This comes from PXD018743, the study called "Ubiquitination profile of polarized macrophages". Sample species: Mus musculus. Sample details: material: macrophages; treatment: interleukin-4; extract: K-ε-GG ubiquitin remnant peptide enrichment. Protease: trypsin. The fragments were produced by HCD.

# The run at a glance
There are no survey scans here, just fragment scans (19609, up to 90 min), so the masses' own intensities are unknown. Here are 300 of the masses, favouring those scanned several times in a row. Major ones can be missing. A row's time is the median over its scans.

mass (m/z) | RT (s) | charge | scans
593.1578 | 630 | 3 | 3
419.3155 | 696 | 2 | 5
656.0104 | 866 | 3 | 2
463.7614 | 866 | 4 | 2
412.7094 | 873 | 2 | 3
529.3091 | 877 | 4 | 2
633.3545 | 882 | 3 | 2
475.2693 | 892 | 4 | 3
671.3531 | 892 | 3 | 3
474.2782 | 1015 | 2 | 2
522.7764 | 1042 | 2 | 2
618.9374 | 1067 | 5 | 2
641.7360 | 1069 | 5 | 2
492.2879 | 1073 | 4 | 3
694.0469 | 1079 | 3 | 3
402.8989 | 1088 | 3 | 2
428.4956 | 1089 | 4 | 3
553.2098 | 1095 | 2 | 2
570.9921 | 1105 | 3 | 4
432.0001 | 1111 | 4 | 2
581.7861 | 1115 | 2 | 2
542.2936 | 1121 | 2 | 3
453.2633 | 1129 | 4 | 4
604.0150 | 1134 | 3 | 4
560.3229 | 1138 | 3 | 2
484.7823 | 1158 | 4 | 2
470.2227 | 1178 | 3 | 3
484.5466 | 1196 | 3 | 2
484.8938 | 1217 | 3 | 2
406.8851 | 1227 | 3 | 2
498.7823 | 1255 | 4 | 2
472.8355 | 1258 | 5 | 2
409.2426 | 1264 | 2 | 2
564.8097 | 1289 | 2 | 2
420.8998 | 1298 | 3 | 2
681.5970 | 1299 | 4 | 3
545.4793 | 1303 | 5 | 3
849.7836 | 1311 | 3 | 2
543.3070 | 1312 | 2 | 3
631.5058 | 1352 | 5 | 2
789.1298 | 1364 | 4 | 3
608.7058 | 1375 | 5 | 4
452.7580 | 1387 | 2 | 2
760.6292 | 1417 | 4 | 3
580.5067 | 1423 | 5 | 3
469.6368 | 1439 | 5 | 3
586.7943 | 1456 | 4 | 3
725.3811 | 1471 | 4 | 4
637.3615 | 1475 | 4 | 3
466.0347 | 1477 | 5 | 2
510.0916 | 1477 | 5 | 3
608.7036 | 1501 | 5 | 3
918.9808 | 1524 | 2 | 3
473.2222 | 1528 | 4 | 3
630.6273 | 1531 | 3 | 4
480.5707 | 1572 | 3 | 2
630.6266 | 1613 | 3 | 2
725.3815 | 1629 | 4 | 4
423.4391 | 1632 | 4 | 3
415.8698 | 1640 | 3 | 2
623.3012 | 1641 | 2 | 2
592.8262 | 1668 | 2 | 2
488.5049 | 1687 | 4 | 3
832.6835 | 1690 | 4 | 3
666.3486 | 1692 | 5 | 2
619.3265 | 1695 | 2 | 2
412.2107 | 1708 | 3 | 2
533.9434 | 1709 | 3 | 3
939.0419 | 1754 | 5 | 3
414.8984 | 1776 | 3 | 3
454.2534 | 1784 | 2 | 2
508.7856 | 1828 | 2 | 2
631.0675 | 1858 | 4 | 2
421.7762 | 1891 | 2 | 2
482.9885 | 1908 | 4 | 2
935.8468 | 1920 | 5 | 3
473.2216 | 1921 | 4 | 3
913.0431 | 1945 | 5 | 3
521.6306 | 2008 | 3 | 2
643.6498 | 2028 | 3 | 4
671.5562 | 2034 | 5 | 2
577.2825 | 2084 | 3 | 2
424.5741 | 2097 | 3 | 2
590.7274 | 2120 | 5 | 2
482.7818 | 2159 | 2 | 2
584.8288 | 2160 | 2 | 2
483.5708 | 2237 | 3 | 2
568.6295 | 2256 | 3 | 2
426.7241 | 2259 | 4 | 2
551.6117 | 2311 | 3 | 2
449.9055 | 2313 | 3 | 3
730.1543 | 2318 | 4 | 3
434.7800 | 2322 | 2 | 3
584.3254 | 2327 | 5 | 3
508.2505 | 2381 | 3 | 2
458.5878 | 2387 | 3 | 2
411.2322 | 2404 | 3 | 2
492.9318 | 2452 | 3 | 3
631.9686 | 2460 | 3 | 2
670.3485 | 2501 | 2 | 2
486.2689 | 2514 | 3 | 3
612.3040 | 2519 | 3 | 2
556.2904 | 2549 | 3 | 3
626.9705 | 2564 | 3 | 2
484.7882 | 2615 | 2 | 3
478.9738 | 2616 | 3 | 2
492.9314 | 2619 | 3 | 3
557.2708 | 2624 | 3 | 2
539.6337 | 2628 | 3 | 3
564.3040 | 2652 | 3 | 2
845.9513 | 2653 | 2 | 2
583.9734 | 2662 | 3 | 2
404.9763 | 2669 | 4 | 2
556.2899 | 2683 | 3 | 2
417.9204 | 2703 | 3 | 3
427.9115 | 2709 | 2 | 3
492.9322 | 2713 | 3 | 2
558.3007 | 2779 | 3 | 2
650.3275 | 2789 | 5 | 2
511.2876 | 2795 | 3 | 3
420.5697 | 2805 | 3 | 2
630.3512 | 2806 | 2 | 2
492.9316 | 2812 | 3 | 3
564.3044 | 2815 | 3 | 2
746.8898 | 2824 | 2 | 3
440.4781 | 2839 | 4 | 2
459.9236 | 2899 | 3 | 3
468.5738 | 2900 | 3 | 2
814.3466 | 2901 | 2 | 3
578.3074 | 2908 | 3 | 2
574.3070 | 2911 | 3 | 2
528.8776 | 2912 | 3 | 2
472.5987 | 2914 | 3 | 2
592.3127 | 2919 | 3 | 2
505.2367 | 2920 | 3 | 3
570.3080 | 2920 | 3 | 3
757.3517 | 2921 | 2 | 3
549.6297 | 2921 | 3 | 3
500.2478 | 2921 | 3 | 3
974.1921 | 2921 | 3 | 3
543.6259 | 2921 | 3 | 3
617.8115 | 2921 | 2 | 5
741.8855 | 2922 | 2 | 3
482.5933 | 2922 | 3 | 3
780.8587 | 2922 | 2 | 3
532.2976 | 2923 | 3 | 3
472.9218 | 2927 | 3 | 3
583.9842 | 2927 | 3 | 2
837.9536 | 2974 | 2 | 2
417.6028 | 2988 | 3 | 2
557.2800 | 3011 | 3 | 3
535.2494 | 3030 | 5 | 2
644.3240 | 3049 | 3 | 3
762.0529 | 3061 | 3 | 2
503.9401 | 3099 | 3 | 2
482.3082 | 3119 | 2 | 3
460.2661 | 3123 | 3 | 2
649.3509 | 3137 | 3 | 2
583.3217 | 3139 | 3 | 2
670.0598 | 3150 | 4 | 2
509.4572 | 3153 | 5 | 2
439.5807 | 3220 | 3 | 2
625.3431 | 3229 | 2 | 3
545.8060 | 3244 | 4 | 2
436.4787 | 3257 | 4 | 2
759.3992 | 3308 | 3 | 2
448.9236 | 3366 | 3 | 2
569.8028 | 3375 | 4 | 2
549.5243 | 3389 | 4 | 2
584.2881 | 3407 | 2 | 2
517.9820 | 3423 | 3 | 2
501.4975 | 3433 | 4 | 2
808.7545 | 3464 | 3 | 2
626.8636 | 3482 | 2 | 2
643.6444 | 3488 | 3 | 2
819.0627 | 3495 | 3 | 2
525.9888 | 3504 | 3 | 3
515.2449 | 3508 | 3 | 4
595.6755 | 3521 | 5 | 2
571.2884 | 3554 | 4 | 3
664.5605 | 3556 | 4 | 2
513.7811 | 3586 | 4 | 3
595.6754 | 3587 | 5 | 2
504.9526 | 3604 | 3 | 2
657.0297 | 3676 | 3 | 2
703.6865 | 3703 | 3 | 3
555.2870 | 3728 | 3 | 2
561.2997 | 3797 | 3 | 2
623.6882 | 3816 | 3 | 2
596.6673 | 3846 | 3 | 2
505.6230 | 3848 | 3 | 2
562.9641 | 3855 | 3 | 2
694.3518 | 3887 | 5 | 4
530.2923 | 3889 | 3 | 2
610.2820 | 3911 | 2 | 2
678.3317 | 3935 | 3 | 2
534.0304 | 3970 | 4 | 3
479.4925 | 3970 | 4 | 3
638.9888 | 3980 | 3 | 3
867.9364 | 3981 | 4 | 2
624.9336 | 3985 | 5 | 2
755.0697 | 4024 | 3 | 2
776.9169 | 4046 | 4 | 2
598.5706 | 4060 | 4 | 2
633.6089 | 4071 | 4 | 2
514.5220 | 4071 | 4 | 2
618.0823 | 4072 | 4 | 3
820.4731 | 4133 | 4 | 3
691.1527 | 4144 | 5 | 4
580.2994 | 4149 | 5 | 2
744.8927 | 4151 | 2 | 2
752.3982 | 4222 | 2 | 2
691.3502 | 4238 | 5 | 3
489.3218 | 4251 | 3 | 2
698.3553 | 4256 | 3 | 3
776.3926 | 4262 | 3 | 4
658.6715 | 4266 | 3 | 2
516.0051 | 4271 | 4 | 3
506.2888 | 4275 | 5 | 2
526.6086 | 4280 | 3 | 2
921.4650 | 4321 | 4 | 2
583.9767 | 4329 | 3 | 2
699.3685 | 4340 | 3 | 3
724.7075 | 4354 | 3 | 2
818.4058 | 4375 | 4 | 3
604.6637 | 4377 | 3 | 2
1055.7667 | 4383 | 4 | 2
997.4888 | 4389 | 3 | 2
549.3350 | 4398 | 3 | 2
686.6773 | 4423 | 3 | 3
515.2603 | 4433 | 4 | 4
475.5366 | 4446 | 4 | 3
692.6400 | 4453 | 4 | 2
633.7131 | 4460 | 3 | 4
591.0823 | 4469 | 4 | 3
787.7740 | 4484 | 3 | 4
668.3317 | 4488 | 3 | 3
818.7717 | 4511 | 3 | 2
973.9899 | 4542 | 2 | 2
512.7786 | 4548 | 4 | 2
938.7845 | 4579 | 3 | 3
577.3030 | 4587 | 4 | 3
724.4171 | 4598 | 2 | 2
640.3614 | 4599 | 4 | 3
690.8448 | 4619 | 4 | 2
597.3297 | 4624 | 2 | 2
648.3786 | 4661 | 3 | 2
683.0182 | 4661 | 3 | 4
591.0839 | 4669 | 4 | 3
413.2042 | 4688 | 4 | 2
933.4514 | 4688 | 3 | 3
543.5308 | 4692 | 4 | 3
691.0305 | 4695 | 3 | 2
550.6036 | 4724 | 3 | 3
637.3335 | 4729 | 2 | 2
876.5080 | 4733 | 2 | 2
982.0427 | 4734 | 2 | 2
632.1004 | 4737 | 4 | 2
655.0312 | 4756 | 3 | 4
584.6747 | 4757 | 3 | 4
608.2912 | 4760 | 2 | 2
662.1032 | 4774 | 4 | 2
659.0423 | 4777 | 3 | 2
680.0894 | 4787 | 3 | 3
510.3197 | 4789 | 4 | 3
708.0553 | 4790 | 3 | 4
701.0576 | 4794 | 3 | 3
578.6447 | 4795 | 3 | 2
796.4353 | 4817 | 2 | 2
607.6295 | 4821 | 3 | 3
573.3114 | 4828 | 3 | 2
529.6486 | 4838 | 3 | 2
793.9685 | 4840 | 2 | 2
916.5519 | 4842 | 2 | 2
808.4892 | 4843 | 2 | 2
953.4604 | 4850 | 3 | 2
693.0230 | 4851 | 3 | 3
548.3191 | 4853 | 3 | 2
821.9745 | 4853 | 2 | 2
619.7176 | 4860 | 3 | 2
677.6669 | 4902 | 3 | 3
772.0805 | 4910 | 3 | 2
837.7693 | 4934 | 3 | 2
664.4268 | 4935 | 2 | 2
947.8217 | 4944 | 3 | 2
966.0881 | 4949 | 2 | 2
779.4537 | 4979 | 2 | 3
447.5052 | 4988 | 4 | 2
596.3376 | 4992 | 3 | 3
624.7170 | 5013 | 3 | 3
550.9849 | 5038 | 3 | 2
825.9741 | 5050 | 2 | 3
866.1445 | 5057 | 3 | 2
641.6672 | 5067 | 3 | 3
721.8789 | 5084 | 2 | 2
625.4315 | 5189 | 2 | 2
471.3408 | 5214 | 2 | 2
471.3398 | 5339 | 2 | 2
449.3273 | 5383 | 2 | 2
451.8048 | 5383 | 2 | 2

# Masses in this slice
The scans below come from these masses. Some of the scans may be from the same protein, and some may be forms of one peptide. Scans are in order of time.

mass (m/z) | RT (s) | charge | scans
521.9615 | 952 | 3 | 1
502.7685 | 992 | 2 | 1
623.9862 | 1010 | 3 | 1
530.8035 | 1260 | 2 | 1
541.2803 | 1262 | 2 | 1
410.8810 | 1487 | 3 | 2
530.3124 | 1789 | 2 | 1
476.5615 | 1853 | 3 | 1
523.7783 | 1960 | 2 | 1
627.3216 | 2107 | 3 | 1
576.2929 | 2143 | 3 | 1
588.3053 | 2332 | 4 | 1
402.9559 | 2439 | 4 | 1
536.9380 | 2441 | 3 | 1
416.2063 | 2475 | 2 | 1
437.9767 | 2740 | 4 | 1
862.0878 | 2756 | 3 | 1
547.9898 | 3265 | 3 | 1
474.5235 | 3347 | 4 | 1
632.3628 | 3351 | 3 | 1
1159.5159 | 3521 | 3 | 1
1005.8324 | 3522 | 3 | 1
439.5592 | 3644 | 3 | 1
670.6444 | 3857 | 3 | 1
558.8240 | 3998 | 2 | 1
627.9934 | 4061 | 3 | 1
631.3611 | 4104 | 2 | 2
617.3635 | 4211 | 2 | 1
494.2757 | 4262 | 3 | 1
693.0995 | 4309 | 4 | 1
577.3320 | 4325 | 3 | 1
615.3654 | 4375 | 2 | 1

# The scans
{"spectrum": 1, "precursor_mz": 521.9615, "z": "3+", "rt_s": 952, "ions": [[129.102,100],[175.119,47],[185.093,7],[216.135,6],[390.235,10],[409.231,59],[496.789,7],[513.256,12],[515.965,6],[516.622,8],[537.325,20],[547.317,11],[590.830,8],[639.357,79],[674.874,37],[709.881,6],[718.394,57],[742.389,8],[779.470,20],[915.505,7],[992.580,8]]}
What it could be: {"KSAPSTGGVK(+114.04)KPHR": 0.98}
Protein: Histone H3.3 (H3-3a, P84244) (or a close relative)
Assignments: y1 (175.119), y3 (409.231), y4 (537.325), y5 (779.470), y5^2 (390.235), y8 (992.580), y8^2 (496.789), y9^2 (547.317), y10^2 (590.830), y11^2 (639.357), y12^2 (674.874), y13^2 (718.394), b2 (216.135), y13-NH3^2 (709.881), p-H2O^3 (515.965), internal-PS (185.093)

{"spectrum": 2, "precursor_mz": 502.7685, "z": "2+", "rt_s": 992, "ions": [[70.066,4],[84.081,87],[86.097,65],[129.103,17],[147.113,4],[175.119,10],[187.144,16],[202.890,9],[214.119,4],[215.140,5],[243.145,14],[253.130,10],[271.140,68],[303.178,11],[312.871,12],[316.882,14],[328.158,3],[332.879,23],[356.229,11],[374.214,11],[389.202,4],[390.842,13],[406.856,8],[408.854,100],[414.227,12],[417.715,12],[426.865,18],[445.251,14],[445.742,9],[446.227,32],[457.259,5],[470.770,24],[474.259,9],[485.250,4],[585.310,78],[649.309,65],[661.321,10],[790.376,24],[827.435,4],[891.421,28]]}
What it could be: {"LK(+114.04)GM(+15.99)AAAGR": 0.99}
Protein: Disabled homolog 2 (Dab2, P98078)
Assignments: y1 (175.119), y3 (303.178), y4 (374.214), y5 (445.251), y7 (649.309), y8^2 (446.227), b2 (356.229), y7-CH4SO (585.310), y8-CH4SO^2 (414.227), p-CH4SO^2 (470.770), internal-AAA (214.119), internal-AAAG (271.140), L/I immonium (86.097)

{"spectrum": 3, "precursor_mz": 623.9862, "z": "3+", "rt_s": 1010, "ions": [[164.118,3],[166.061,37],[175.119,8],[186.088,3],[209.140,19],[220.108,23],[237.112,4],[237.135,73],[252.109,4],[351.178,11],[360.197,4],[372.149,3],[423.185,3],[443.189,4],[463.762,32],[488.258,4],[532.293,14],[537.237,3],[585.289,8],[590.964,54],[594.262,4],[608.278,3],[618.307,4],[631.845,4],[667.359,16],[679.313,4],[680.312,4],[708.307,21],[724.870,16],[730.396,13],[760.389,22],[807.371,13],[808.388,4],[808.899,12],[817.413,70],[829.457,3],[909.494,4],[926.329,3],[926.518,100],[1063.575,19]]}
What it could be: {"VHNADAAQHPVK(+114.04)QANR": 0.99}
Protein: E3 ubiquitin-protein ligase RAD18 (Rad18, Q9QXK2)
Assignments: y1 (175.119), y3 (360.197), y4 (488.258), y5 (730.396), y6 (829.457), y7 (926.518), y7^2 (463.762), y8 (1063.575), y8^2 (532.293), y10^2 (631.845), y11^2 (667.359), y12^2 (724.870), y13^2 (760.389), y14^2 (817.413), y15^3 (590.964), b2 (237.135), b3 (351.178), b5 (537.237), b6 (608.278), b7 (679.313), b8 (807.371), y7-NH3 (909.494), y14-NH3^2 (808.899), a2 (209.140), p-NH3^3 (618.307), internal-NA (186.088), internal-HN (252.109), internal-NADA (372.149)

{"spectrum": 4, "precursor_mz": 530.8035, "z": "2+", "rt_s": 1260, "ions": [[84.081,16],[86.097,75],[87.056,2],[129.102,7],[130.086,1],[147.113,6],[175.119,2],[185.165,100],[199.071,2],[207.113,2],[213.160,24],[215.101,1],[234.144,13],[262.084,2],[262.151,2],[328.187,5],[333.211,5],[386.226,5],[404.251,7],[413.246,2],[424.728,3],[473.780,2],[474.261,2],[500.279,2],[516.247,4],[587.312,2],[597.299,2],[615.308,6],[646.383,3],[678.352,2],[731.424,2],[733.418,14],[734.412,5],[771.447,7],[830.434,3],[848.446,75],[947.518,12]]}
What it could be: {"LVDSK(+114.04)AVSK": 0.99}
Protein: ETS-related transcription factor Elf-2 (Elf2, Q9JHC9) (or a close relative)
Assignments: y1 (147.113), y2 (234.144), y3 (333.211), y4 (404.251), y5 (646.383), y6 (733.418), y7 (848.446), y7^2 (424.728), y8 (947.518), y8^2 (474.261), b2 (213.160), b3 (328.187), y1-H2O (129.102), y1-NH3 (130.086), y7-H2O (830.434), a2 (185.165), internal-VD (215.101), internal-SK(+114.04)AV (500.279), K-NH3 immonium (84.081), L/I immonium (86.097)

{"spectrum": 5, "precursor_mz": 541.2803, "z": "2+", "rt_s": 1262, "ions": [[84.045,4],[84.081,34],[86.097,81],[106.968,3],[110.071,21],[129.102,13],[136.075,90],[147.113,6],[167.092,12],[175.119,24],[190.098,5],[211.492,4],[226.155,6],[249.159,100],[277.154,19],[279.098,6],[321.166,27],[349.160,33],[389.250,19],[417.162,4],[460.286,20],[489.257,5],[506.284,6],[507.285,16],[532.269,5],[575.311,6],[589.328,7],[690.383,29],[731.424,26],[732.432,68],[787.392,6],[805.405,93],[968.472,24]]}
What it could be: {"LYDTEAK(+114.04)K": 0.99}
Protein: WD repeat-containing protein 91 (Wdr91, Q7TMQ7)
Assignments: y1 (147.113), y2 (389.250), y3 (460.286), y4 (589.328), y5 (690.383), y6 (805.405), y7 (968.472), b2 (277.154), y1-H2O (129.102), y6-H2O (787.392), a2 (249.159), p-H2O^2 (532.269), internal-YD (279.098), internal-DTEA (417.162), E-H2O immonium (84.045), K-NH3 immonium (84.081), L/I immonium (86.097), Y immonium (136.075)

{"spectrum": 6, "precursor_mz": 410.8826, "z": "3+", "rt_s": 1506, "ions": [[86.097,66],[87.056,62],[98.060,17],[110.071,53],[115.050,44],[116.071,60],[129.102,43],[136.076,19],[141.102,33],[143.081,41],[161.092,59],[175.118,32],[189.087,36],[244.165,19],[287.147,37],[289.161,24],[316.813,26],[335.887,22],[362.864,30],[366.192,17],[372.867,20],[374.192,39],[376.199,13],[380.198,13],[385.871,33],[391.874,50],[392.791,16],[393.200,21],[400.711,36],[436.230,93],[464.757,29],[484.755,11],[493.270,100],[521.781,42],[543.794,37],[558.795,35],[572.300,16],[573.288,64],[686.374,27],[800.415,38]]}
What it could be: {"STK(+114.04)NLHFNR": 0.99}
Protein: ATP-dependent DNA helicase DDX31 (Ddx31, Q6NZQ2)
Assignments: y1 (175.118), y2 (289.161), y3 (436.230), y4 (573.288), y4^2 (287.147), y5 (686.374), y6 (800.415), y6^2 (400.711), y7^2 (521.781), y8^2 (572.300), b2 (189.087), a2 (161.092), L/I immonium (86.097), N immonium (87.056), H immonium (110.071)

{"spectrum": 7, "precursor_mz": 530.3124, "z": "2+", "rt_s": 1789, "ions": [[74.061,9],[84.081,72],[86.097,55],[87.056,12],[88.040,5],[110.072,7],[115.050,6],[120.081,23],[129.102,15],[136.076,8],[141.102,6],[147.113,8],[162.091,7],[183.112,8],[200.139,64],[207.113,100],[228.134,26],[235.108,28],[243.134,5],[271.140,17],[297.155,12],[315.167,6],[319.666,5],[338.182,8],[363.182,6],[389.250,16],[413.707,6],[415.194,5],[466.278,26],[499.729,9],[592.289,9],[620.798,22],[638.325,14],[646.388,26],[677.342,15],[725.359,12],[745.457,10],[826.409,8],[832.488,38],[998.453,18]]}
What it could be: {"NLSVSAVK(+114.04)K": 0.98}
Protein: ATP-dependent DNA helicase DDX31 (Ddx31, Q6NZQ2)
Assignments: y1 (147.113), y2 (389.250), y5 (646.388), y6 (745.457), y7 (832.488), b2 (228.134), b3 (315.167), y1-H2O (129.102), b3-H2O (297.155), a1 (87.056), a2 (200.139), K-NH3 immonium (84.081), L/I immonium (86.097)

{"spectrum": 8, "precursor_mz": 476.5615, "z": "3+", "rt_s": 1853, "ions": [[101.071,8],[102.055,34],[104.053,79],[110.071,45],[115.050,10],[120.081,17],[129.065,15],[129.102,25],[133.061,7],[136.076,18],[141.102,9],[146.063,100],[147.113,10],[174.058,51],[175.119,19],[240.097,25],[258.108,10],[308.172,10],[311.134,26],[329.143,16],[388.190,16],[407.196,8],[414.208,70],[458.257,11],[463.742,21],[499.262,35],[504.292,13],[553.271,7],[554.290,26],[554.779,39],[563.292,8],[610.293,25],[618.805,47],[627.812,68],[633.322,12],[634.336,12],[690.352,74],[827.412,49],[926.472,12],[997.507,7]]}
What it could be: {"(+42.01)-MEQAVHGESK(+114.04)R": 0.99}
Protein: Sterol-4-alpha-carboxylate 3-dehydrogenase, decarboxylating (Nsdhl, Q9R1J0)
Assignments: y1 (175.119), y3 (504.292), y5 (690.352), y6 (827.412), y6^2 (414.208), y7 (926.472), y7^2 (463.742), y8 (997.507), y8^2 (499.262), y9^2 (563.292), y10^2 (627.812), b1 (174.058), y9-H2O^2 (554.290), y9-NH3^2 (554.779), y10-H2O^2 (618.805), a1 (146.063), internal-EQ-H2O (240.097), internal-EQ (258.108), internal-AVH (308.172), internal-EQA-H2O (311.134), internal-EQA (329.143), Q immonium (101.071), E immonium (102.055), M immonium (104.053), H immonium (110.071)

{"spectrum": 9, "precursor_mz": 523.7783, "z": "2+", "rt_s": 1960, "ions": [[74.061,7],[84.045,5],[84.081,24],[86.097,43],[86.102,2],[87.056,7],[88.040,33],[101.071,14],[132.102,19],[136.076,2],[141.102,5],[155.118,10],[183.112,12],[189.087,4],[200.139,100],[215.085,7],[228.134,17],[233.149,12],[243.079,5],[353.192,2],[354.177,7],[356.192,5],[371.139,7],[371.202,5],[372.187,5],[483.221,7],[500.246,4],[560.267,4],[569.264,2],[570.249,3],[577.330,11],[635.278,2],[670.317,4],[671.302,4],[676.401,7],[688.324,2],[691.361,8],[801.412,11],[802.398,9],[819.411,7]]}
What it could be: {"GAVQGGLDTTK": 0.40}
Protein: Perilipin-4 (Plin4, O88492), if the peptide is right
Assignments: y7 (691.361), y8 (819.411), b3 (228.134), b4 (356.192), y8-H2O (801.412), y8-NH3 (802.398), a2 (101.071), a3 (200.139), T immonium (74.061), Q-NH3 immonium (84.045), K-NH3 immonium (84.081), L/I immonium (86.097), D immonium (88.040)

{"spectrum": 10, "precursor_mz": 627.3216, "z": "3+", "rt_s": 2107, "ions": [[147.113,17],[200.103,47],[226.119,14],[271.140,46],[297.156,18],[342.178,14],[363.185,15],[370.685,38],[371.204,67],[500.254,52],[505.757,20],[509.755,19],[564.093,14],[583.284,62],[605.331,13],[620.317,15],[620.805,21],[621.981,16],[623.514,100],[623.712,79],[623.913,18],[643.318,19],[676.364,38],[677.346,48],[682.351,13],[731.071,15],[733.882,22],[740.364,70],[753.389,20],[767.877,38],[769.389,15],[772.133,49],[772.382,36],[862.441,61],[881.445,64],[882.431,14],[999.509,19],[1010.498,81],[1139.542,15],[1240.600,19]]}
What it could be: {"RVDPDVAQHWAK(+114.04)SEK": 0.90}
Protein: NF-kappa-B inhibitor-interacting Ras-like protein 2 (Nkiras2, Q9CR56)
Assignments: y1 (147.113), y3 (363.185), y4 (605.331), y5 (676.364), y6 (862.441), y7 (999.509), y7^2 (500.254), b3 (371.204), b5 (583.284), b6 (682.351), b7 (753.389), b8 (881.445), b9^2 (509.755), b4-NH3^2 (226.119)

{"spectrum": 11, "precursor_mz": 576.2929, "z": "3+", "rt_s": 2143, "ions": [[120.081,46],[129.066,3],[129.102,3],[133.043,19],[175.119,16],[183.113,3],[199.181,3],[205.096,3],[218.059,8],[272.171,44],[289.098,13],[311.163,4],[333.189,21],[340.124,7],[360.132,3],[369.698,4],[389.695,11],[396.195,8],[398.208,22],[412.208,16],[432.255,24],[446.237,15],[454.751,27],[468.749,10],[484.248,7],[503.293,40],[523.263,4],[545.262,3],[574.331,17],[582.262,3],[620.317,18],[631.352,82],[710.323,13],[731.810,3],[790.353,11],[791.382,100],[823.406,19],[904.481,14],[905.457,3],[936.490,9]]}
What it could be: {"DSHK(+114.04)QLLC(+57.02)GAAVGTR": 0.99}
Protein: Inosine-5'-monophosphate dehydrogenase 1 (Impdh1, P50096)
Assignments: y1 (175.119), y3 (333.189), y4 (432.255), y5 (503.293), y6 (574.331), y7 (631.352), y8 (791.382), y8^2 (396.195), b3 (340.124), b4 (582.262), b5 (710.323), b6 (823.406), b6^2 (412.208), b7 (936.490), b7^2 (468.749), internal-GA (129.066), internal-C(+57.02)G (218.059), internal-C(+57.02)GA (289.098), internal-C(+57.02)GAA (360.132), C(cam) immonium (133.043)

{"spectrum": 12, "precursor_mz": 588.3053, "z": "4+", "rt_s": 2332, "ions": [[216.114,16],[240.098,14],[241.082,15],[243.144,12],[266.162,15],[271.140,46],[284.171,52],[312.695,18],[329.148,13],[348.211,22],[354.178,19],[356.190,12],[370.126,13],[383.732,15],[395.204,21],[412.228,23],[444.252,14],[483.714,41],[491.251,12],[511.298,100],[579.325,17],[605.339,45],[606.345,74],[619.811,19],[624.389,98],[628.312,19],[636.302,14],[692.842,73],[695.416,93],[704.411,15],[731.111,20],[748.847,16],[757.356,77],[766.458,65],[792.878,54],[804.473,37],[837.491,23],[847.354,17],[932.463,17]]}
What it could be: {"LK(+114.04)KEEQQQEEEAAALVQHK": 0.50, "LKK(+114.04)EEQQQEEEAAALVQHK": 0.50}
The site of the modification is ambiguous.
Protein: WD repeat-containing protein 91 (Wdr91, Q7TMQ7)
Assignments for the first candidate: y2 (284.171), y3 (412.228), y4 (511.298), y5 (624.389), y5^2 (312.695), y6 (695.416), y6^2 (348.211), y7 (766.458), y7^2 (383.732), y8 (837.491), b9^2 (628.312), b10^2 (692.842), b11^2 (757.356), b12^2 (792.878), y2-H2O (266.162), y3-NH3 (395.204), b7-NH3^2 (491.251), b9-NH3^2 (619.811), b11-NH3^2 (748.847)

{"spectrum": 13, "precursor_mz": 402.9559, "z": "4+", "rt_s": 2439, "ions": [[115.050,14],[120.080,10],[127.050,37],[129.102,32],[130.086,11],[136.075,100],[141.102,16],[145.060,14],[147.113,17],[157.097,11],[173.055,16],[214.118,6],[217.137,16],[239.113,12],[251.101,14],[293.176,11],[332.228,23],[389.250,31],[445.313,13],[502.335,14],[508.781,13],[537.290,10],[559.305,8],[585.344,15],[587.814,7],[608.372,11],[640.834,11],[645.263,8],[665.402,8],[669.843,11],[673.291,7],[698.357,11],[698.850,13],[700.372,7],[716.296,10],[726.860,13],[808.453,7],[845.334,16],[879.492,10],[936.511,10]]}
What it could be: {"VGDYTHAAEYLK(+114.04)K": 0.99}
Protein: mRNA cap guanine-N(7) methyltransferase (Rnmt, Q9D0L8)
Assignments: y1 (147.113), y2 (389.250), y3 (502.335), y4 (665.402), y7 (936.511), y8^2 (537.290), y9^2 (587.814), y11^2 (726.860), b2 (157.097), b6 (673.291), y1-NH3 (130.086), a2 (129.102), internal-GD-CO (145.060), internal-GD (173.055), internal-TH (239.113), Y immonium (136.075)

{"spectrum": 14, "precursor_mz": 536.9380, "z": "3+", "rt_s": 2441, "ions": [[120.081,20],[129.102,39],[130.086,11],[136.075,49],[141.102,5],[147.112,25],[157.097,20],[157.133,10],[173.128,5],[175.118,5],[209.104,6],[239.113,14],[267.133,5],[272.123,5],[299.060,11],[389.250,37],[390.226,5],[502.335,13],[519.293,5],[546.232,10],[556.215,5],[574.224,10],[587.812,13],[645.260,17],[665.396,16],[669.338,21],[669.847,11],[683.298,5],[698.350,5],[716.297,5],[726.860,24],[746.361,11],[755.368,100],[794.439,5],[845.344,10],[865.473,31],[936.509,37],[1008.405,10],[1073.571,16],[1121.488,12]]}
The same neutral mass as scan 13, in a different charge state and at about the same time. The peaks in common include scan 13's b2, y1, y2, y3, y4, y7, y9^2 and y11^2.
What it could be: {"VGDYTHAAEYLK(+114.04)K": 0.99}
Protein: mRNA cap guanine-N(7) methyltransferase (Rnmt, Q9D0L8)
Assignments: y1 (147.112), y2 (389.250), y3 (502.335), y4 (665.396), y5 (794.439), y6 (865.473), y7 (936.509), y8 (1073.571), y9^2 (587.812), y10^2 (669.338), y11^2 (726.860), y12^2 (755.368), b2 (157.097), b3 (272.123), y1-NH3 (130.086), y12-H2O^2 (746.361), a2 (129.102), internal-HA (209.104), internal-TH (239.113), internal-YLK(+114.04) (519.293), Y immonium (136.075)

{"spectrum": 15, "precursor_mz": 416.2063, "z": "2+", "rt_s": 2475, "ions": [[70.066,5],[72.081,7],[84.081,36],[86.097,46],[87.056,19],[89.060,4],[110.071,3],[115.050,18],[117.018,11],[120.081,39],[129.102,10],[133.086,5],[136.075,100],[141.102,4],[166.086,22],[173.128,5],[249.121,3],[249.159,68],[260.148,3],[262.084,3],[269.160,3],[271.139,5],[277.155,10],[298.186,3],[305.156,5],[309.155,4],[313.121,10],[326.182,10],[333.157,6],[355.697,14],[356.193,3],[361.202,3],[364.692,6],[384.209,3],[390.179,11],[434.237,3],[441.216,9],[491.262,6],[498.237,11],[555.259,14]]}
What it could be: none found

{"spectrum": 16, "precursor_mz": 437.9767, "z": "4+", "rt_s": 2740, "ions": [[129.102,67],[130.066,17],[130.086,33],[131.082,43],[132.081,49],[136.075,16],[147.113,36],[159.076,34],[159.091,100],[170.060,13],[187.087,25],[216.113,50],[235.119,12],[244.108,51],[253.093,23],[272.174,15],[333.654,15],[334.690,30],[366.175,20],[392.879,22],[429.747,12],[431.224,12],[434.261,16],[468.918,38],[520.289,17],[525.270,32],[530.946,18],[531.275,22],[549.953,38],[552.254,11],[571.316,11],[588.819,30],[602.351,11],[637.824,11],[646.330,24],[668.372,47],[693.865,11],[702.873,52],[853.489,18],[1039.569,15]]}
What it could be: {"TGWLDHWGKPHSTVK": 0.99}
Protein: Beta-galactosidase (Glb1, P23780)
Assignments: y1 (147.113), y4 (434.261), y5 (571.316), y6 (668.372), y6^2 (334.690), y8 (853.489), y9 (1039.569), y9^2 (520.289), y10^2 (588.819), y10^3 (392.879), y11^2 (646.330), y11^3 (431.224), y12^2 (702.873), y12^3 (468.918), y13^3 (530.946), y14^3 (549.953), b2 (159.076), y1-H2O (129.102), y1-NH3 (130.086), y11-NH3^2 (637.824), y12-H2O^2 (693.865), a2 (131.082), internal-GW-CO (216.113), internal-PH (235.119), internal-GW (244.108), internal-DH (253.093), internal-LDH (366.175), internal-WLDH (552.254), W immonium (159.091), y13^3 13C (531.275)

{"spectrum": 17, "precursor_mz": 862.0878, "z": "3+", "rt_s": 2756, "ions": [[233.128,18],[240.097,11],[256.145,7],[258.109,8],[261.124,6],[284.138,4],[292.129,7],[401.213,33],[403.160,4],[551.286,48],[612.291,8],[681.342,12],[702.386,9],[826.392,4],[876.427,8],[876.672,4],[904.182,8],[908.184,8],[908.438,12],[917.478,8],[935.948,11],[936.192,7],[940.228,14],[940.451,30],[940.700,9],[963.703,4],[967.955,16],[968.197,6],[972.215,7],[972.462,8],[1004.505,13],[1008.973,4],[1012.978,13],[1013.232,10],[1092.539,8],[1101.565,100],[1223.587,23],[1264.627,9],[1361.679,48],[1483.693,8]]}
What it could be: {"TGK(+114.04)PEAQGGPWPYPSSQTQQAVR": 0.90}
Protein: Disabled homolog 2 (Dab2, P98078)
Assignments: y6 (702.386), y8 (917.478), y9 (1004.505), y10 (1101.565), y10^2 (551.286), y11 (1264.627), y12 (1361.679), y12^2 (681.342), y20^2 (1092.539), b3 (401.213), b7 (826.392), b9 (940.451), b11 (1223.587), b11^2 (612.291), b13 (1483.693), internal-PY-CO (233.128), internal-PW-CO (256.145), internal-PY (261.124), internal-PW (284.138)

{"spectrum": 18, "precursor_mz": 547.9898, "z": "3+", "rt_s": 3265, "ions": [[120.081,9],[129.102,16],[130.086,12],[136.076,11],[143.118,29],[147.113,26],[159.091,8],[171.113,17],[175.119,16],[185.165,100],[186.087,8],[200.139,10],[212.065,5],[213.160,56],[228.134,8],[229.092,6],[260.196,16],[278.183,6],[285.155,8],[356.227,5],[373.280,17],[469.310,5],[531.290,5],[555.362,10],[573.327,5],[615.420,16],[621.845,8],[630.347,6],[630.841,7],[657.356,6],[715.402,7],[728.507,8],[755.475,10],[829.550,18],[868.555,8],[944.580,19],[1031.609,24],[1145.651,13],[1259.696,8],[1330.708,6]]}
What it could be: {"VLVANNSDTLK(+114.04)LLK": 0.99}
Protein: F-box/LRR-repeat protein 3 (Fbxl3, Q8C4V4)
Assignments: y1 (147.113), y2 (260.196), y3 (373.280), y4 (615.420), y5 (728.507), y6 (829.550), y7 (944.580), y8 (1031.609), y9 (1145.651), y9^2 (573.327), y10 (1259.696), y10^2 (630.347), y12^2 (715.402), b2 (213.160), y1-H2O (129.102), y1-NH3 (130.086), y10-NH3^2 (621.845), y11-NH3^2 (657.356), a2 (185.165), internal-VA-CO (143.118), internal-VA (171.113), internal-AN (186.087), internal-NN (229.092), internal-VAN (285.155), internal-LK(+114.04) (356.227), internal-LK(+114.04)L (469.310)

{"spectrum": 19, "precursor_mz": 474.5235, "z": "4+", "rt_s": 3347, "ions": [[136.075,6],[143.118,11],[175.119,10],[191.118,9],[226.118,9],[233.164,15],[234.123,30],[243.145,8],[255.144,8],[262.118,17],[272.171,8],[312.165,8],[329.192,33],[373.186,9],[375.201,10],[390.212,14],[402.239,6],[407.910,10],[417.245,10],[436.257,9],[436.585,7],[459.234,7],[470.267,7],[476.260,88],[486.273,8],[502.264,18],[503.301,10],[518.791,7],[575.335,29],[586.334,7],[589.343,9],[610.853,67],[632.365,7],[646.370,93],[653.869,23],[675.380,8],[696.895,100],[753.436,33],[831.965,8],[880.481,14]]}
What it could be: {"KNFLTAAIRPHGIFGPR": 0.99}
Protein: Sterol-4-alpha-carboxylate 3-dehydrogenase, decarboxylating (Nsdhl, Q9R1J0)
Assignments: y1 (175.119), y2 (272.171), y3 (329.192), y4 (476.260), y5 (589.343), y6 (646.370), y8 (880.481), y9^2 (518.791), y10^2 (575.335), y11^2 (610.853), y13^2 (696.895), y14^2 (753.436), b2 (243.145), b3 (390.212), b4 (503.301), b6 (675.380), b11^3 (417.245), b12^2 (653.869), y2-NH3 (255.144), y3-NH3 (312.165), y4-NH3 (459.234), b2-NH3 (226.118), b3-NH3 (373.186), b4-NH3 (486.273), b5-H2O (586.334), p-NH3^4 (470.267), p^3 (632.365), internal-NF-CO (234.123), internal-NF (262.118), internal-NFL (375.201)

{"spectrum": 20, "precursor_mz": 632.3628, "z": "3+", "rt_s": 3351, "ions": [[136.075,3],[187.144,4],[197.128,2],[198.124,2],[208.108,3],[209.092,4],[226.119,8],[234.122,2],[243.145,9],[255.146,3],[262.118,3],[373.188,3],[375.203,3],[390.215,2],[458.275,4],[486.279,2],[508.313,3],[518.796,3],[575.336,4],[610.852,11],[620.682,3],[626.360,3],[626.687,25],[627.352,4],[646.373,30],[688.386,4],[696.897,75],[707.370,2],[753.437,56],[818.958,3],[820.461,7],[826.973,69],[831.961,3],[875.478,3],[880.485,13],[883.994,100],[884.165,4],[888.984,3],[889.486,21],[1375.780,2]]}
The same neutral mass as scan 19, at another charge and at about the same time. The peaks in common include that scan's b3, y6, y8, y9^2, y10^2, y11^2, y13^2 and y14^2.
What it could be: {"KNFLTAAIRPHGIFGPR": 0.99}
Protein: Sterol-4-alpha-carboxylate 3-dehydrogenase, decarboxylating (Nsdhl, Q9R1J0)
Assignments: y6 (646.373), y8 (880.485), y9^2 (518.796), y10^2 (575.336), y11^2 (610.852), y13^2 (696.897), y14^2 (753.437), y15^2 (826.973), y16^2 (883.994), b2 (243.145), b3 (390.215), b9^2 (508.313), y2-NH3 (255.146), y13-NH3 (1375.780), y13-NH3^2 (688.386), y16-NH3^2 (875.478), b2-NH3 (226.119), b3-NH3 (373.188), b4-NH3 (486.279), p-H2O^3 (626.360), p-NH3^3 (626.687), internal-NF-CO (234.122), internal-NF (262.118), internal-NFL (375.203)

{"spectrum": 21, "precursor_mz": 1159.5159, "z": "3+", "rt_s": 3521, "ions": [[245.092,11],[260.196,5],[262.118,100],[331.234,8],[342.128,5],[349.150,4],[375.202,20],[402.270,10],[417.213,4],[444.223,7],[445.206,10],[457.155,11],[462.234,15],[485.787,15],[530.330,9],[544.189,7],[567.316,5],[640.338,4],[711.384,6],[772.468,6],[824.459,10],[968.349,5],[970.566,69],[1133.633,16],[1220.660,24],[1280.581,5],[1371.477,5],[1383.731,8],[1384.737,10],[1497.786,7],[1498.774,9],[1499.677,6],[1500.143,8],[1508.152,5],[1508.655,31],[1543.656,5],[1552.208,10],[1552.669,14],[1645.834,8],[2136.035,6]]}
What it could be: {"FNISPDEDSSSYSSNSDFNYSYPTK(+114.04)QAALK": 0.90}
Protein: Sodium-coupled neutral amino acid symporter 2 (Slc38a2, Q8CFE6)
Assignments: y2 (260.196), y3 (331.234), y4 (402.270), y5 (530.330), y6 (772.468), y8 (970.566), y8^2 (485.787), y9 (1133.633), y9^2 (567.316), y10 (1220.660), y11 (1383.731), y26^2 (1508.152), b2 (262.118), b3 (375.202), b4 (462.234), b2-NH3 (245.092), b4-H2O (444.223), b4-NH3 (445.206), internal-PDE (342.128), internal-PDED (457.155), internal-PDEDS (544.189), internal-PTK(+114.04)QA (640.338), y11 13C (1384.737)

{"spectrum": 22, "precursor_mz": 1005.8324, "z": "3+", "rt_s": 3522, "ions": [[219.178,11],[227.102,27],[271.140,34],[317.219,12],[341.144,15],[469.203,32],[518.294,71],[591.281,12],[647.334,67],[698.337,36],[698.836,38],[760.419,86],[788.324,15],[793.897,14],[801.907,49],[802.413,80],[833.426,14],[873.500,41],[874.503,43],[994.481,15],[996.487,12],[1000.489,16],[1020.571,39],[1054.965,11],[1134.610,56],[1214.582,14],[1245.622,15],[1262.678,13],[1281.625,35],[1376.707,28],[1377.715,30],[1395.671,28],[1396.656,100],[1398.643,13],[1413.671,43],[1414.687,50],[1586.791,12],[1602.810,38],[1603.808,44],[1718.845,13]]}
What it could be: {"QAALK(+114.04)SHYADVDPENQNFLLESNLGK": 0.90}
Protein: Sodium-coupled neutral amino acid symporter 2 (Slc38a2, Q8CFE6)
Assignments: y3 (317.219), y5 (518.294), y6 (647.334), y7 (760.419), y8 (873.500), y9 (1020.571), y10 (1134.610), y11 (1262.678), y12 (1376.707), y14 (1602.810), y14^2 (801.907), b3 (271.140), b12 (1413.671), b7-NH3 (833.426), b8-NH3 (996.487), b10-H2O^2 (591.281), b11-NH3 (1281.625), b12-H2O (1395.671), b12-NH3 (1396.656), b12-H2O^2 (698.337), b12-NH3^2 (698.836), internal-PE (227.102), internal-PEN (341.144), internal-PENQ (469.203), y14^2 13C (802.413), y8 13C (874.503), y12 13C (1377.715), y14 13C (1603.808)

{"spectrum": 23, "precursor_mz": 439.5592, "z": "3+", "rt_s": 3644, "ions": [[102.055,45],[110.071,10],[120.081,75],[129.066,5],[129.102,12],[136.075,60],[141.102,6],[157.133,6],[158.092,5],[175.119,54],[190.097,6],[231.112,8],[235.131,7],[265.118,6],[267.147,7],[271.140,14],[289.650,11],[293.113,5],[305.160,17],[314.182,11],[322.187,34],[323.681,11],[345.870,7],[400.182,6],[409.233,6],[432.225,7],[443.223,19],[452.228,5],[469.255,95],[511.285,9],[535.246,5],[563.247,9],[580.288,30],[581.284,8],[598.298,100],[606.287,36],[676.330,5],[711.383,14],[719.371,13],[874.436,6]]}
What it could be: {"AK(+114.04)EYLEFFR": 0.99}
Protein: Zinc finger and BTB domain-containing protein 7A (Zbtb7a, O88939)
Assignments: y1 (175.119), y2 (322.187), y3 (469.255), y3^2 (235.131), y4 (598.298), y5 (711.383), b2 (314.182), b3 (443.223), b4 (606.287), b5 (719.371), y1-NH3 (158.092), y2-NH3 (305.160), y3-NH3 (452.228), y4-H2O (580.288), internal-EY-CO (265.118), internal-EY (293.113), internal-K(+114.04)EY (535.246), E immonium (102.055), F immonium (120.081), Y immonium (136.075)

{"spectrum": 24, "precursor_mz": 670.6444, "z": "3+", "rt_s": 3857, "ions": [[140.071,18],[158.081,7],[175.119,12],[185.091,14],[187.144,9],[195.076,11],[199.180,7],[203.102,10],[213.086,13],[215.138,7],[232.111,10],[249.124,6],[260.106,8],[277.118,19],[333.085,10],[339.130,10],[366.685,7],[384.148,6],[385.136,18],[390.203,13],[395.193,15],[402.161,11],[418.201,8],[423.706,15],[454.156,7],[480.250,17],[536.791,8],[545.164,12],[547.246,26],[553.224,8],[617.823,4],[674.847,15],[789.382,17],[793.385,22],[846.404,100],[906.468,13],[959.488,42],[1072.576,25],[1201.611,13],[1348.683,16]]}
What it could be: {"ETGDC(+57.02)VFELLGK(+114.04)ENER": 0.99}
Protein: E3 ubiquitin-protein ligase RAD18 (Rad18, Q9QXK2)
Assignments: y1 (175.119), y3 (418.201), y4 (547.246), y5 (789.382), y5^2 (395.193), y6 (846.404), y6^2 (423.706), y7 (959.488), y7^2 (480.250), y8 (1072.576), y8^2 (536.791), y9 (1201.611), y10 (1348.683), y10^2 (674.847), b2-H2O (213.086), b4-H2O (385.136), b5-H2O (545.164), a2 (203.102), internal-C(+57.02)V-CO (232.111), internal-FE-CO (249.124), internal-C(+57.02)V (260.106), internal-FE (277.118), internal-GDC(+57.02) (333.085), internal-FEL (390.203)

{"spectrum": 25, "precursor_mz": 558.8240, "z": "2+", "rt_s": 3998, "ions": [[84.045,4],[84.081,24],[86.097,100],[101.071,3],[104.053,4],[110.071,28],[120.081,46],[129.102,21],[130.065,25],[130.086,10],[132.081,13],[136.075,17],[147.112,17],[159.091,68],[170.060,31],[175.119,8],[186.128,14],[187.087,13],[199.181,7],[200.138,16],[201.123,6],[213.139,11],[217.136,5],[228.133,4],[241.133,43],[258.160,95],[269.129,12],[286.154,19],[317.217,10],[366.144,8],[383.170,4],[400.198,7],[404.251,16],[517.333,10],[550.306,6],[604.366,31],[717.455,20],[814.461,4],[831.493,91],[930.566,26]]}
What it could be: {"WVNISLSGIK": 0.99}
Protein: Disabled homolog 2 (Dab2, P98078)
Assignments: y1 (147.112), y3 (317.217), y4 (404.251), y5 (517.333), y6 (604.366), y7 (717.455), y8 (831.493), y9 (930.566), b2 (286.154), b3 (400.198), y1-H2O (129.102), y1-NH3 (130.086), y8-NH3 (814.461), b3-NH3 (383.170), a2 (258.160), p-NH3^2 (550.306), internal-NI-CO (200.138), internal-IS (201.123), internal-NI (228.133), K-NH3 immonium (84.081), L/I immonium (86.097), W immonium (159.091)

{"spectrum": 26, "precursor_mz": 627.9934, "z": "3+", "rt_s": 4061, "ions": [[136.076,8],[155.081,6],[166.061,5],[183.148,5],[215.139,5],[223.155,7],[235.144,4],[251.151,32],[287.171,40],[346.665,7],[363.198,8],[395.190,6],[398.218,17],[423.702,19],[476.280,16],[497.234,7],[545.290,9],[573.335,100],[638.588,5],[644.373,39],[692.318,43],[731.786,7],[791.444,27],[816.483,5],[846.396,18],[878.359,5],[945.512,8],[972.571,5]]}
What it could be: no reliable match

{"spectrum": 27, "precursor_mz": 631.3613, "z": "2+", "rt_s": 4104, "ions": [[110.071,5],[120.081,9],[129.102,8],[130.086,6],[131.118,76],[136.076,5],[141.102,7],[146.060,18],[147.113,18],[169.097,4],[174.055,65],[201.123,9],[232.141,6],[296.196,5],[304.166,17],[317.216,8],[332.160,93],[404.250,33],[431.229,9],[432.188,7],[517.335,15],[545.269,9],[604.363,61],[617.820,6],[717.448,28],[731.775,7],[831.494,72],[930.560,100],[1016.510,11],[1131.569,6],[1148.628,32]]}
Against scan 25, the neutral mass is about 145.07 Da heavier. Recurring here: scan 25's y1, y3, y4, y5, y6, y7, y8 and y9. Shifted by that mass: scan 25's b2 to 431.229 (b3 here), b3 to 545.269 (b4 here).
What it could be: {"IW(+31.99)VNISLSGIK": 0.90}
Protein: Disabled homolog 2 (Dab2, P98078)
Assignments: y1 (147.113), y3 (317.216), y4 (404.250), y5 (517.335), y6 (604.363), y7 (717.448), y8 (831.494), y9 (930.560), y10 (1148.628), b2 (332.160), b3 (431.229), b4 (545.269), y1-H2O (129.102), y1-NH3 (130.086), a2 (304.166), internal-IS (201.123), internal-W(+31.99)VN (432.188)

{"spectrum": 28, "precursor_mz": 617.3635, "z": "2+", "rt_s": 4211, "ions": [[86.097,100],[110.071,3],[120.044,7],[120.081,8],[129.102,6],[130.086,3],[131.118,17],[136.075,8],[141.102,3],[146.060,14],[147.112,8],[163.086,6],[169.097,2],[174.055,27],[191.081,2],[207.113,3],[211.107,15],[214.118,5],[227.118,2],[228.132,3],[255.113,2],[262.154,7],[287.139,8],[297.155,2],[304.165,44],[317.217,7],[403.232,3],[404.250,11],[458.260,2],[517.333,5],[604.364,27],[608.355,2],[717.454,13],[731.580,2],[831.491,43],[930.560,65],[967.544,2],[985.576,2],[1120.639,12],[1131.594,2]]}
Compared with scan 27, the neutral mass is about 28.00 Da lighter. Recurring here: scan 27's y1, y3, y4, y5, y6, y7, y8 and y9. Moved by the same mass: scan 27's b2 to 304.165, b3 to 403.232, y10 to 1120.639.
What it could be: {"IW(+3.99)VNISLSGIK": 0.90}
Protein: Disabled homolog 2 (Dab2, P98078)
Assignments: y1 (147.112), y3 (317.217), y4 (404.250), y5 (517.333), y6 (604.364), y7 (717.454), y8 (831.491), y9 (930.560), y10 (1120.639), b2 (304.165), b3 (403.232), y1-H2O (129.102), y1-NH3 (130.086), p-H2O^2 (608.355), internal-VN (214.118), internal-NI (228.132), L/I immonium (86.097)

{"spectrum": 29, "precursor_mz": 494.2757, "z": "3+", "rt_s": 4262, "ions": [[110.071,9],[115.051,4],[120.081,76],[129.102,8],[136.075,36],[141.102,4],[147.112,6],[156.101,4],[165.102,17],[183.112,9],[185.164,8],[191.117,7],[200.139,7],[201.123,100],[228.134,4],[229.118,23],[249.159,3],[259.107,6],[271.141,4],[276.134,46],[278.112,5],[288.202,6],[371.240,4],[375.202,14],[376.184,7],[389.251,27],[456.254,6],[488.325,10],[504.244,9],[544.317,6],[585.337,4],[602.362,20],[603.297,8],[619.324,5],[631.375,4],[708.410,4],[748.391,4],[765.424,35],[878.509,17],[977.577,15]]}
What it could be: {"DLFQVIYNVK(+114.04)K": 0.99}
Protein: Disabled homolog 2 (Dab2, P98078)
Assignments: y1 (147.112), y2 (389.251), y4 (602.362), y5 (765.424), y6 (878.509), y7 (977.577), b2 (229.118), b3 (376.184), b4 (504.244), y1-H2O (129.102), y2-H2O (371.240), y4-NH3 (585.337), y5-NH3 (748.391), a2 (201.123), internal-QV-CO (200.139), internal-QV (228.134), internal-FQ (276.134), internal-YN (278.112), internal-FQV (375.202), internal-NVK(+114.04) (456.254), F immonium (120.081), Y immonium (136.075)

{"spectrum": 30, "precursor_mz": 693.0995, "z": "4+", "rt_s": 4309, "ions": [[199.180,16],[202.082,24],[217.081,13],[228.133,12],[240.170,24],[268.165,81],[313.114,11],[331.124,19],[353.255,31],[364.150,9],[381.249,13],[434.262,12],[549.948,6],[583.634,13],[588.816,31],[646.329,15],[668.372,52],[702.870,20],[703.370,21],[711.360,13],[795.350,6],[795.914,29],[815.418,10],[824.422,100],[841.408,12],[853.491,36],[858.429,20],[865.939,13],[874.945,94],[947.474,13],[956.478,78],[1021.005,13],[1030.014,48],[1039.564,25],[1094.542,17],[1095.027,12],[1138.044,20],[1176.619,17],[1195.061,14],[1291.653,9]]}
Relative to scan 16, this peptide measures about 1020.49 Da heavier. Shared peaks include that scan's y4, y6, y8, y9, y10^2, y11^2, y12^2 and y14^3.
What it could be: {"GPLINSEFYTGWLDHWGKPHSTVK": 0.99}
Protein: Beta-galactosidase (Glb1, P23780)
Assignments: y4 (434.262), y6 (668.372), y8 (853.491), y9 (1039.564), y10 (1176.619), y10^2 (588.816), y11 (1291.653), y11^2 (646.329), y12^2 (702.870), y13^2 (795.914), y14^2 (824.422), y14^3 (549.948), y15^2 (874.945), y15^3 (583.634), y16^2 (956.478), y17^2 (1030.014), y18^2 (1094.542), y19^2 (1138.044), y20^2 (1195.061), b3 (268.165), b4 (381.249), b7 (711.360), b8 (858.429), y14-H2O^2 (815.418), y15-H2O^2 (865.939), y16-H2O^2 (947.474), y17-H2O^2 (1021.005), b8-NH3 (841.408), a3 (240.170), a4 (353.255), internal-NS (202.082), internal-SE (217.081), internal-IN (228.133), internal-NSE-H2O (313.114), internal-NSE (331.124), internal-SEF (364.150), y12^2 13C (703.370)

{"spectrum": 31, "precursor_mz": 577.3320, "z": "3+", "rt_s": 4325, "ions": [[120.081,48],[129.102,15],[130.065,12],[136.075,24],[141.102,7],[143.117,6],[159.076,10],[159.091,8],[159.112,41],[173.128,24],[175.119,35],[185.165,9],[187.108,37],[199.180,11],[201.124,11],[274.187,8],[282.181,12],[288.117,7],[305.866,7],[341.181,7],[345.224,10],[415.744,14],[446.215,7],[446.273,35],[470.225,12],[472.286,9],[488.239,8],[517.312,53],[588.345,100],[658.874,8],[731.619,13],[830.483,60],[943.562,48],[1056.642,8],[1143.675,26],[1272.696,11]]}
What it could be: {"VSLSAESLLK(+114.04)AATAVR": 0.99}
Protein: ETS-related transcription factor Elf-2 (Elf2, Q9JHC9)
Assignments: y1 (175.119), y2 (274.187), y3 (345.224), y4 (446.273), y5 (517.312), y6 (588.345), y7 (830.483), y7^2 (415.744), y8 (943.562), y8^2 (472.286), y9 (1056.642), y10 (1143.675), b2 (187.108), b3-H2O (282.181), a2 (159.112), internal-SA (159.076), internal-SL-CO (173.128), internal-SL (201.124), internal-SAE (288.117)

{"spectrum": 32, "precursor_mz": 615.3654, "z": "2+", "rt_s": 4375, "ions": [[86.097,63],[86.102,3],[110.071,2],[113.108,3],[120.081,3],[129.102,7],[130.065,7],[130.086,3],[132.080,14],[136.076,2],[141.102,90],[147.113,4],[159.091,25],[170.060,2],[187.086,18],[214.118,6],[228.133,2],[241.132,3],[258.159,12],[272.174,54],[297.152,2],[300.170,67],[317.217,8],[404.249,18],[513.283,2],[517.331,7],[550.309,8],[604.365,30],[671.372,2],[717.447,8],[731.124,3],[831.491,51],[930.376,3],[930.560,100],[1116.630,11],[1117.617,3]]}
Relative to scan 28, the neutral mass is about 4.00 Da lighter. Shared peaks include scan 28's y1, y3, y4, y5, y6, y7, y8 and y9. Moved by the same mass: scan 28's b2 to 300.170, y10 to 1116.630.
What it could be: {"IWVNISLSGIK": 0.99}
Protein: Disabled homolog 2 (Dab2, P98078)
Assignments: y1 (147.113), y3 (317.217), y4 (404.249), y5 (517.331), y6 (604.365), y7 (717.447), y8 (831.491), y9 (930.560), y10 (1116.630), b2 (300.170), b4 (513.283), y1-H2O (129.102), y1-NH3 (130.086), y10-NH3^2 (550.309), a2 (272.174), internal-VN (214.118), internal-NI (228.133), L/I immonium (86.097), W immonium (159.091)

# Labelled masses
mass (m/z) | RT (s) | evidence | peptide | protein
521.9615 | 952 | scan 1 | KSAPSTGGVK(+114.04)KPHR | H3-3a (or a close relative)
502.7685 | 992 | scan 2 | LK(+114.04)GM(+15.99)AAAGR | Dab2
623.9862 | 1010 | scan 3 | VHNADAAQHPVK(+114.04)QANR | Rad18
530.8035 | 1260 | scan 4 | LVDSK(+114.04)AVSK | Elf2 (or a close relative)
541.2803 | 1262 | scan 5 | LYDTEAK(+114.04)K | Wdr91
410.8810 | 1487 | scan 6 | STK(+114.04)NLHFNR | Ddx31
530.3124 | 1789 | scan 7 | NLSVSAVK(+114.04)K | Ddx31
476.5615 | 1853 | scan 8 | (+42.01)-MEQAVHGESK(+114.04)R | Nsdhl
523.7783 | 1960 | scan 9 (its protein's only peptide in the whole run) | GAVQGGLDTTK (only a guess) | Plin4, if the peptide is right (rests on one peptide)
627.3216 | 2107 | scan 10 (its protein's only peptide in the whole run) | RVDPDVAQHWAK(+114.04)SEK | Nkiras2 (rests on one peptide)
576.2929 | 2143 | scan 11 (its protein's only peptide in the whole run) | DSHK(+114.04)QLLC(+57.02)GAAVGTR | Impdh1 (rests on one peptide)
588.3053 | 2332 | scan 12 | LK(+114.04)KEEQQQEEEAAALVQHK (site uncertain) | Wdr91
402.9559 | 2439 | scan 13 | VGDYTHAAEYLK(+114.04)K | Rnmt
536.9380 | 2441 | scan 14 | VGDYTHAAEYLK(+114.04)K | Rnmt
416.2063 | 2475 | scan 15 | no label | -
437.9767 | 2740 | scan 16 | TGWLDHWGKPHSTVK | Glb1
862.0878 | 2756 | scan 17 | TGK(+114.04)PEAQGGPWPYPSSQTQQAVR | Dab2
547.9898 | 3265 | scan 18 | VLVANNSDTLK(+114.04)LLK | Fbxl3
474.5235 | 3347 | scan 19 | KNFLTAAIRPHGIFGPR | Nsdhl
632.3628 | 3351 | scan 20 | KNFLTAAIRPHGIFGPR | Nsdhl
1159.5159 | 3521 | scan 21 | FNISPDEDSSSYSSNSDFNYSYPTK(+114.04)QAALK | Slc38a2
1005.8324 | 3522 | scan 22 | QAALK(+114.04)SHYADVDPENQNFLLESNLGK | Slc38a2
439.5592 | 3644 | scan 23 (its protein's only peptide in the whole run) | AK(+114.04)EYLEFFR | Zbtb7a (rests on one peptide)
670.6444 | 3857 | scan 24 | ETGDC(+57.02)VFELLGK(+114.04)ENER | Rad18
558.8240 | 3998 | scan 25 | WVNISLSGIK | Dab2
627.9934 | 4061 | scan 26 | no label | -
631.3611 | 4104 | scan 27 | IW(+31.99)VNISLSGIK | Dab2
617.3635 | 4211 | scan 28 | IW(+3.99)VNISLSGIK | Dab2
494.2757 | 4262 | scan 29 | DLFQVIYNVK(+114.04)K | Dab2
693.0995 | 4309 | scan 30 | GPLINSEFYTGWLDHWGKPHSTVK | Glb1
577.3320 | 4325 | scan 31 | VSLSAESLLK(+114.04)AATAVR | Elf2
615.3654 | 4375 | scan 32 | IWVNISLSGIK | Dab2

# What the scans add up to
- Scans 2, 17, 25, 27, 28, 29 and 32: 5 peptides of Disabled homolog 2 (Dab2, P98078). These scans cover residues 76-84, 93-103, 164-174 and 354-376 of its 766 residues.
- Scans 3 and 24: 2 peptides of E3 ubiquitin-protein ligase RAD18 (Rad18, Q9QXK2). These scans cover residues 116-131 and 140-155 of its 509 residues.
- Scans 4 and 31: 2 peptides of ETS-related transcription factor Elf-2 (Elf2, Q9JHC9). These scans cover residues 240-248 and 323-338 of its 593 residues. 1 of the peptides could also come from a close relative.
- Scans 5 and 12: 2 peptides of WD repeat-containing protein 91 (Wdr91, Q7TMQ7). These scans cover residues 209-227 and 478-485 of its 748 residues.
- Scans 6 and 7: 2 peptides of ATP-dependent DNA helicase DDX31 (Ddx31, Q6NZQ2). These scans cover residues 246-254 and 619-627 of its 687 residues.
- Scans 8, 19 and 20: 2 peptides of Sterol-4-alpha-carboxylate 3-dehydrogenase, decarboxylating (Nsdhl, Q9R1J0). These scans cover residues 1-11 and 180-196 of its 362 residues.
- Scans 16 and 30: 2 peptides of Beta-galactosidase (Glb1, P23780). These scans cover residues 263-286 of its 647 residues.
- Scans 21 and 22: 2 peptides of Sodium-coupled neutral amino acid symporter 2 (Slc38a2, Q8CFE6). These scans cover residues 9-59 of its 504 residues.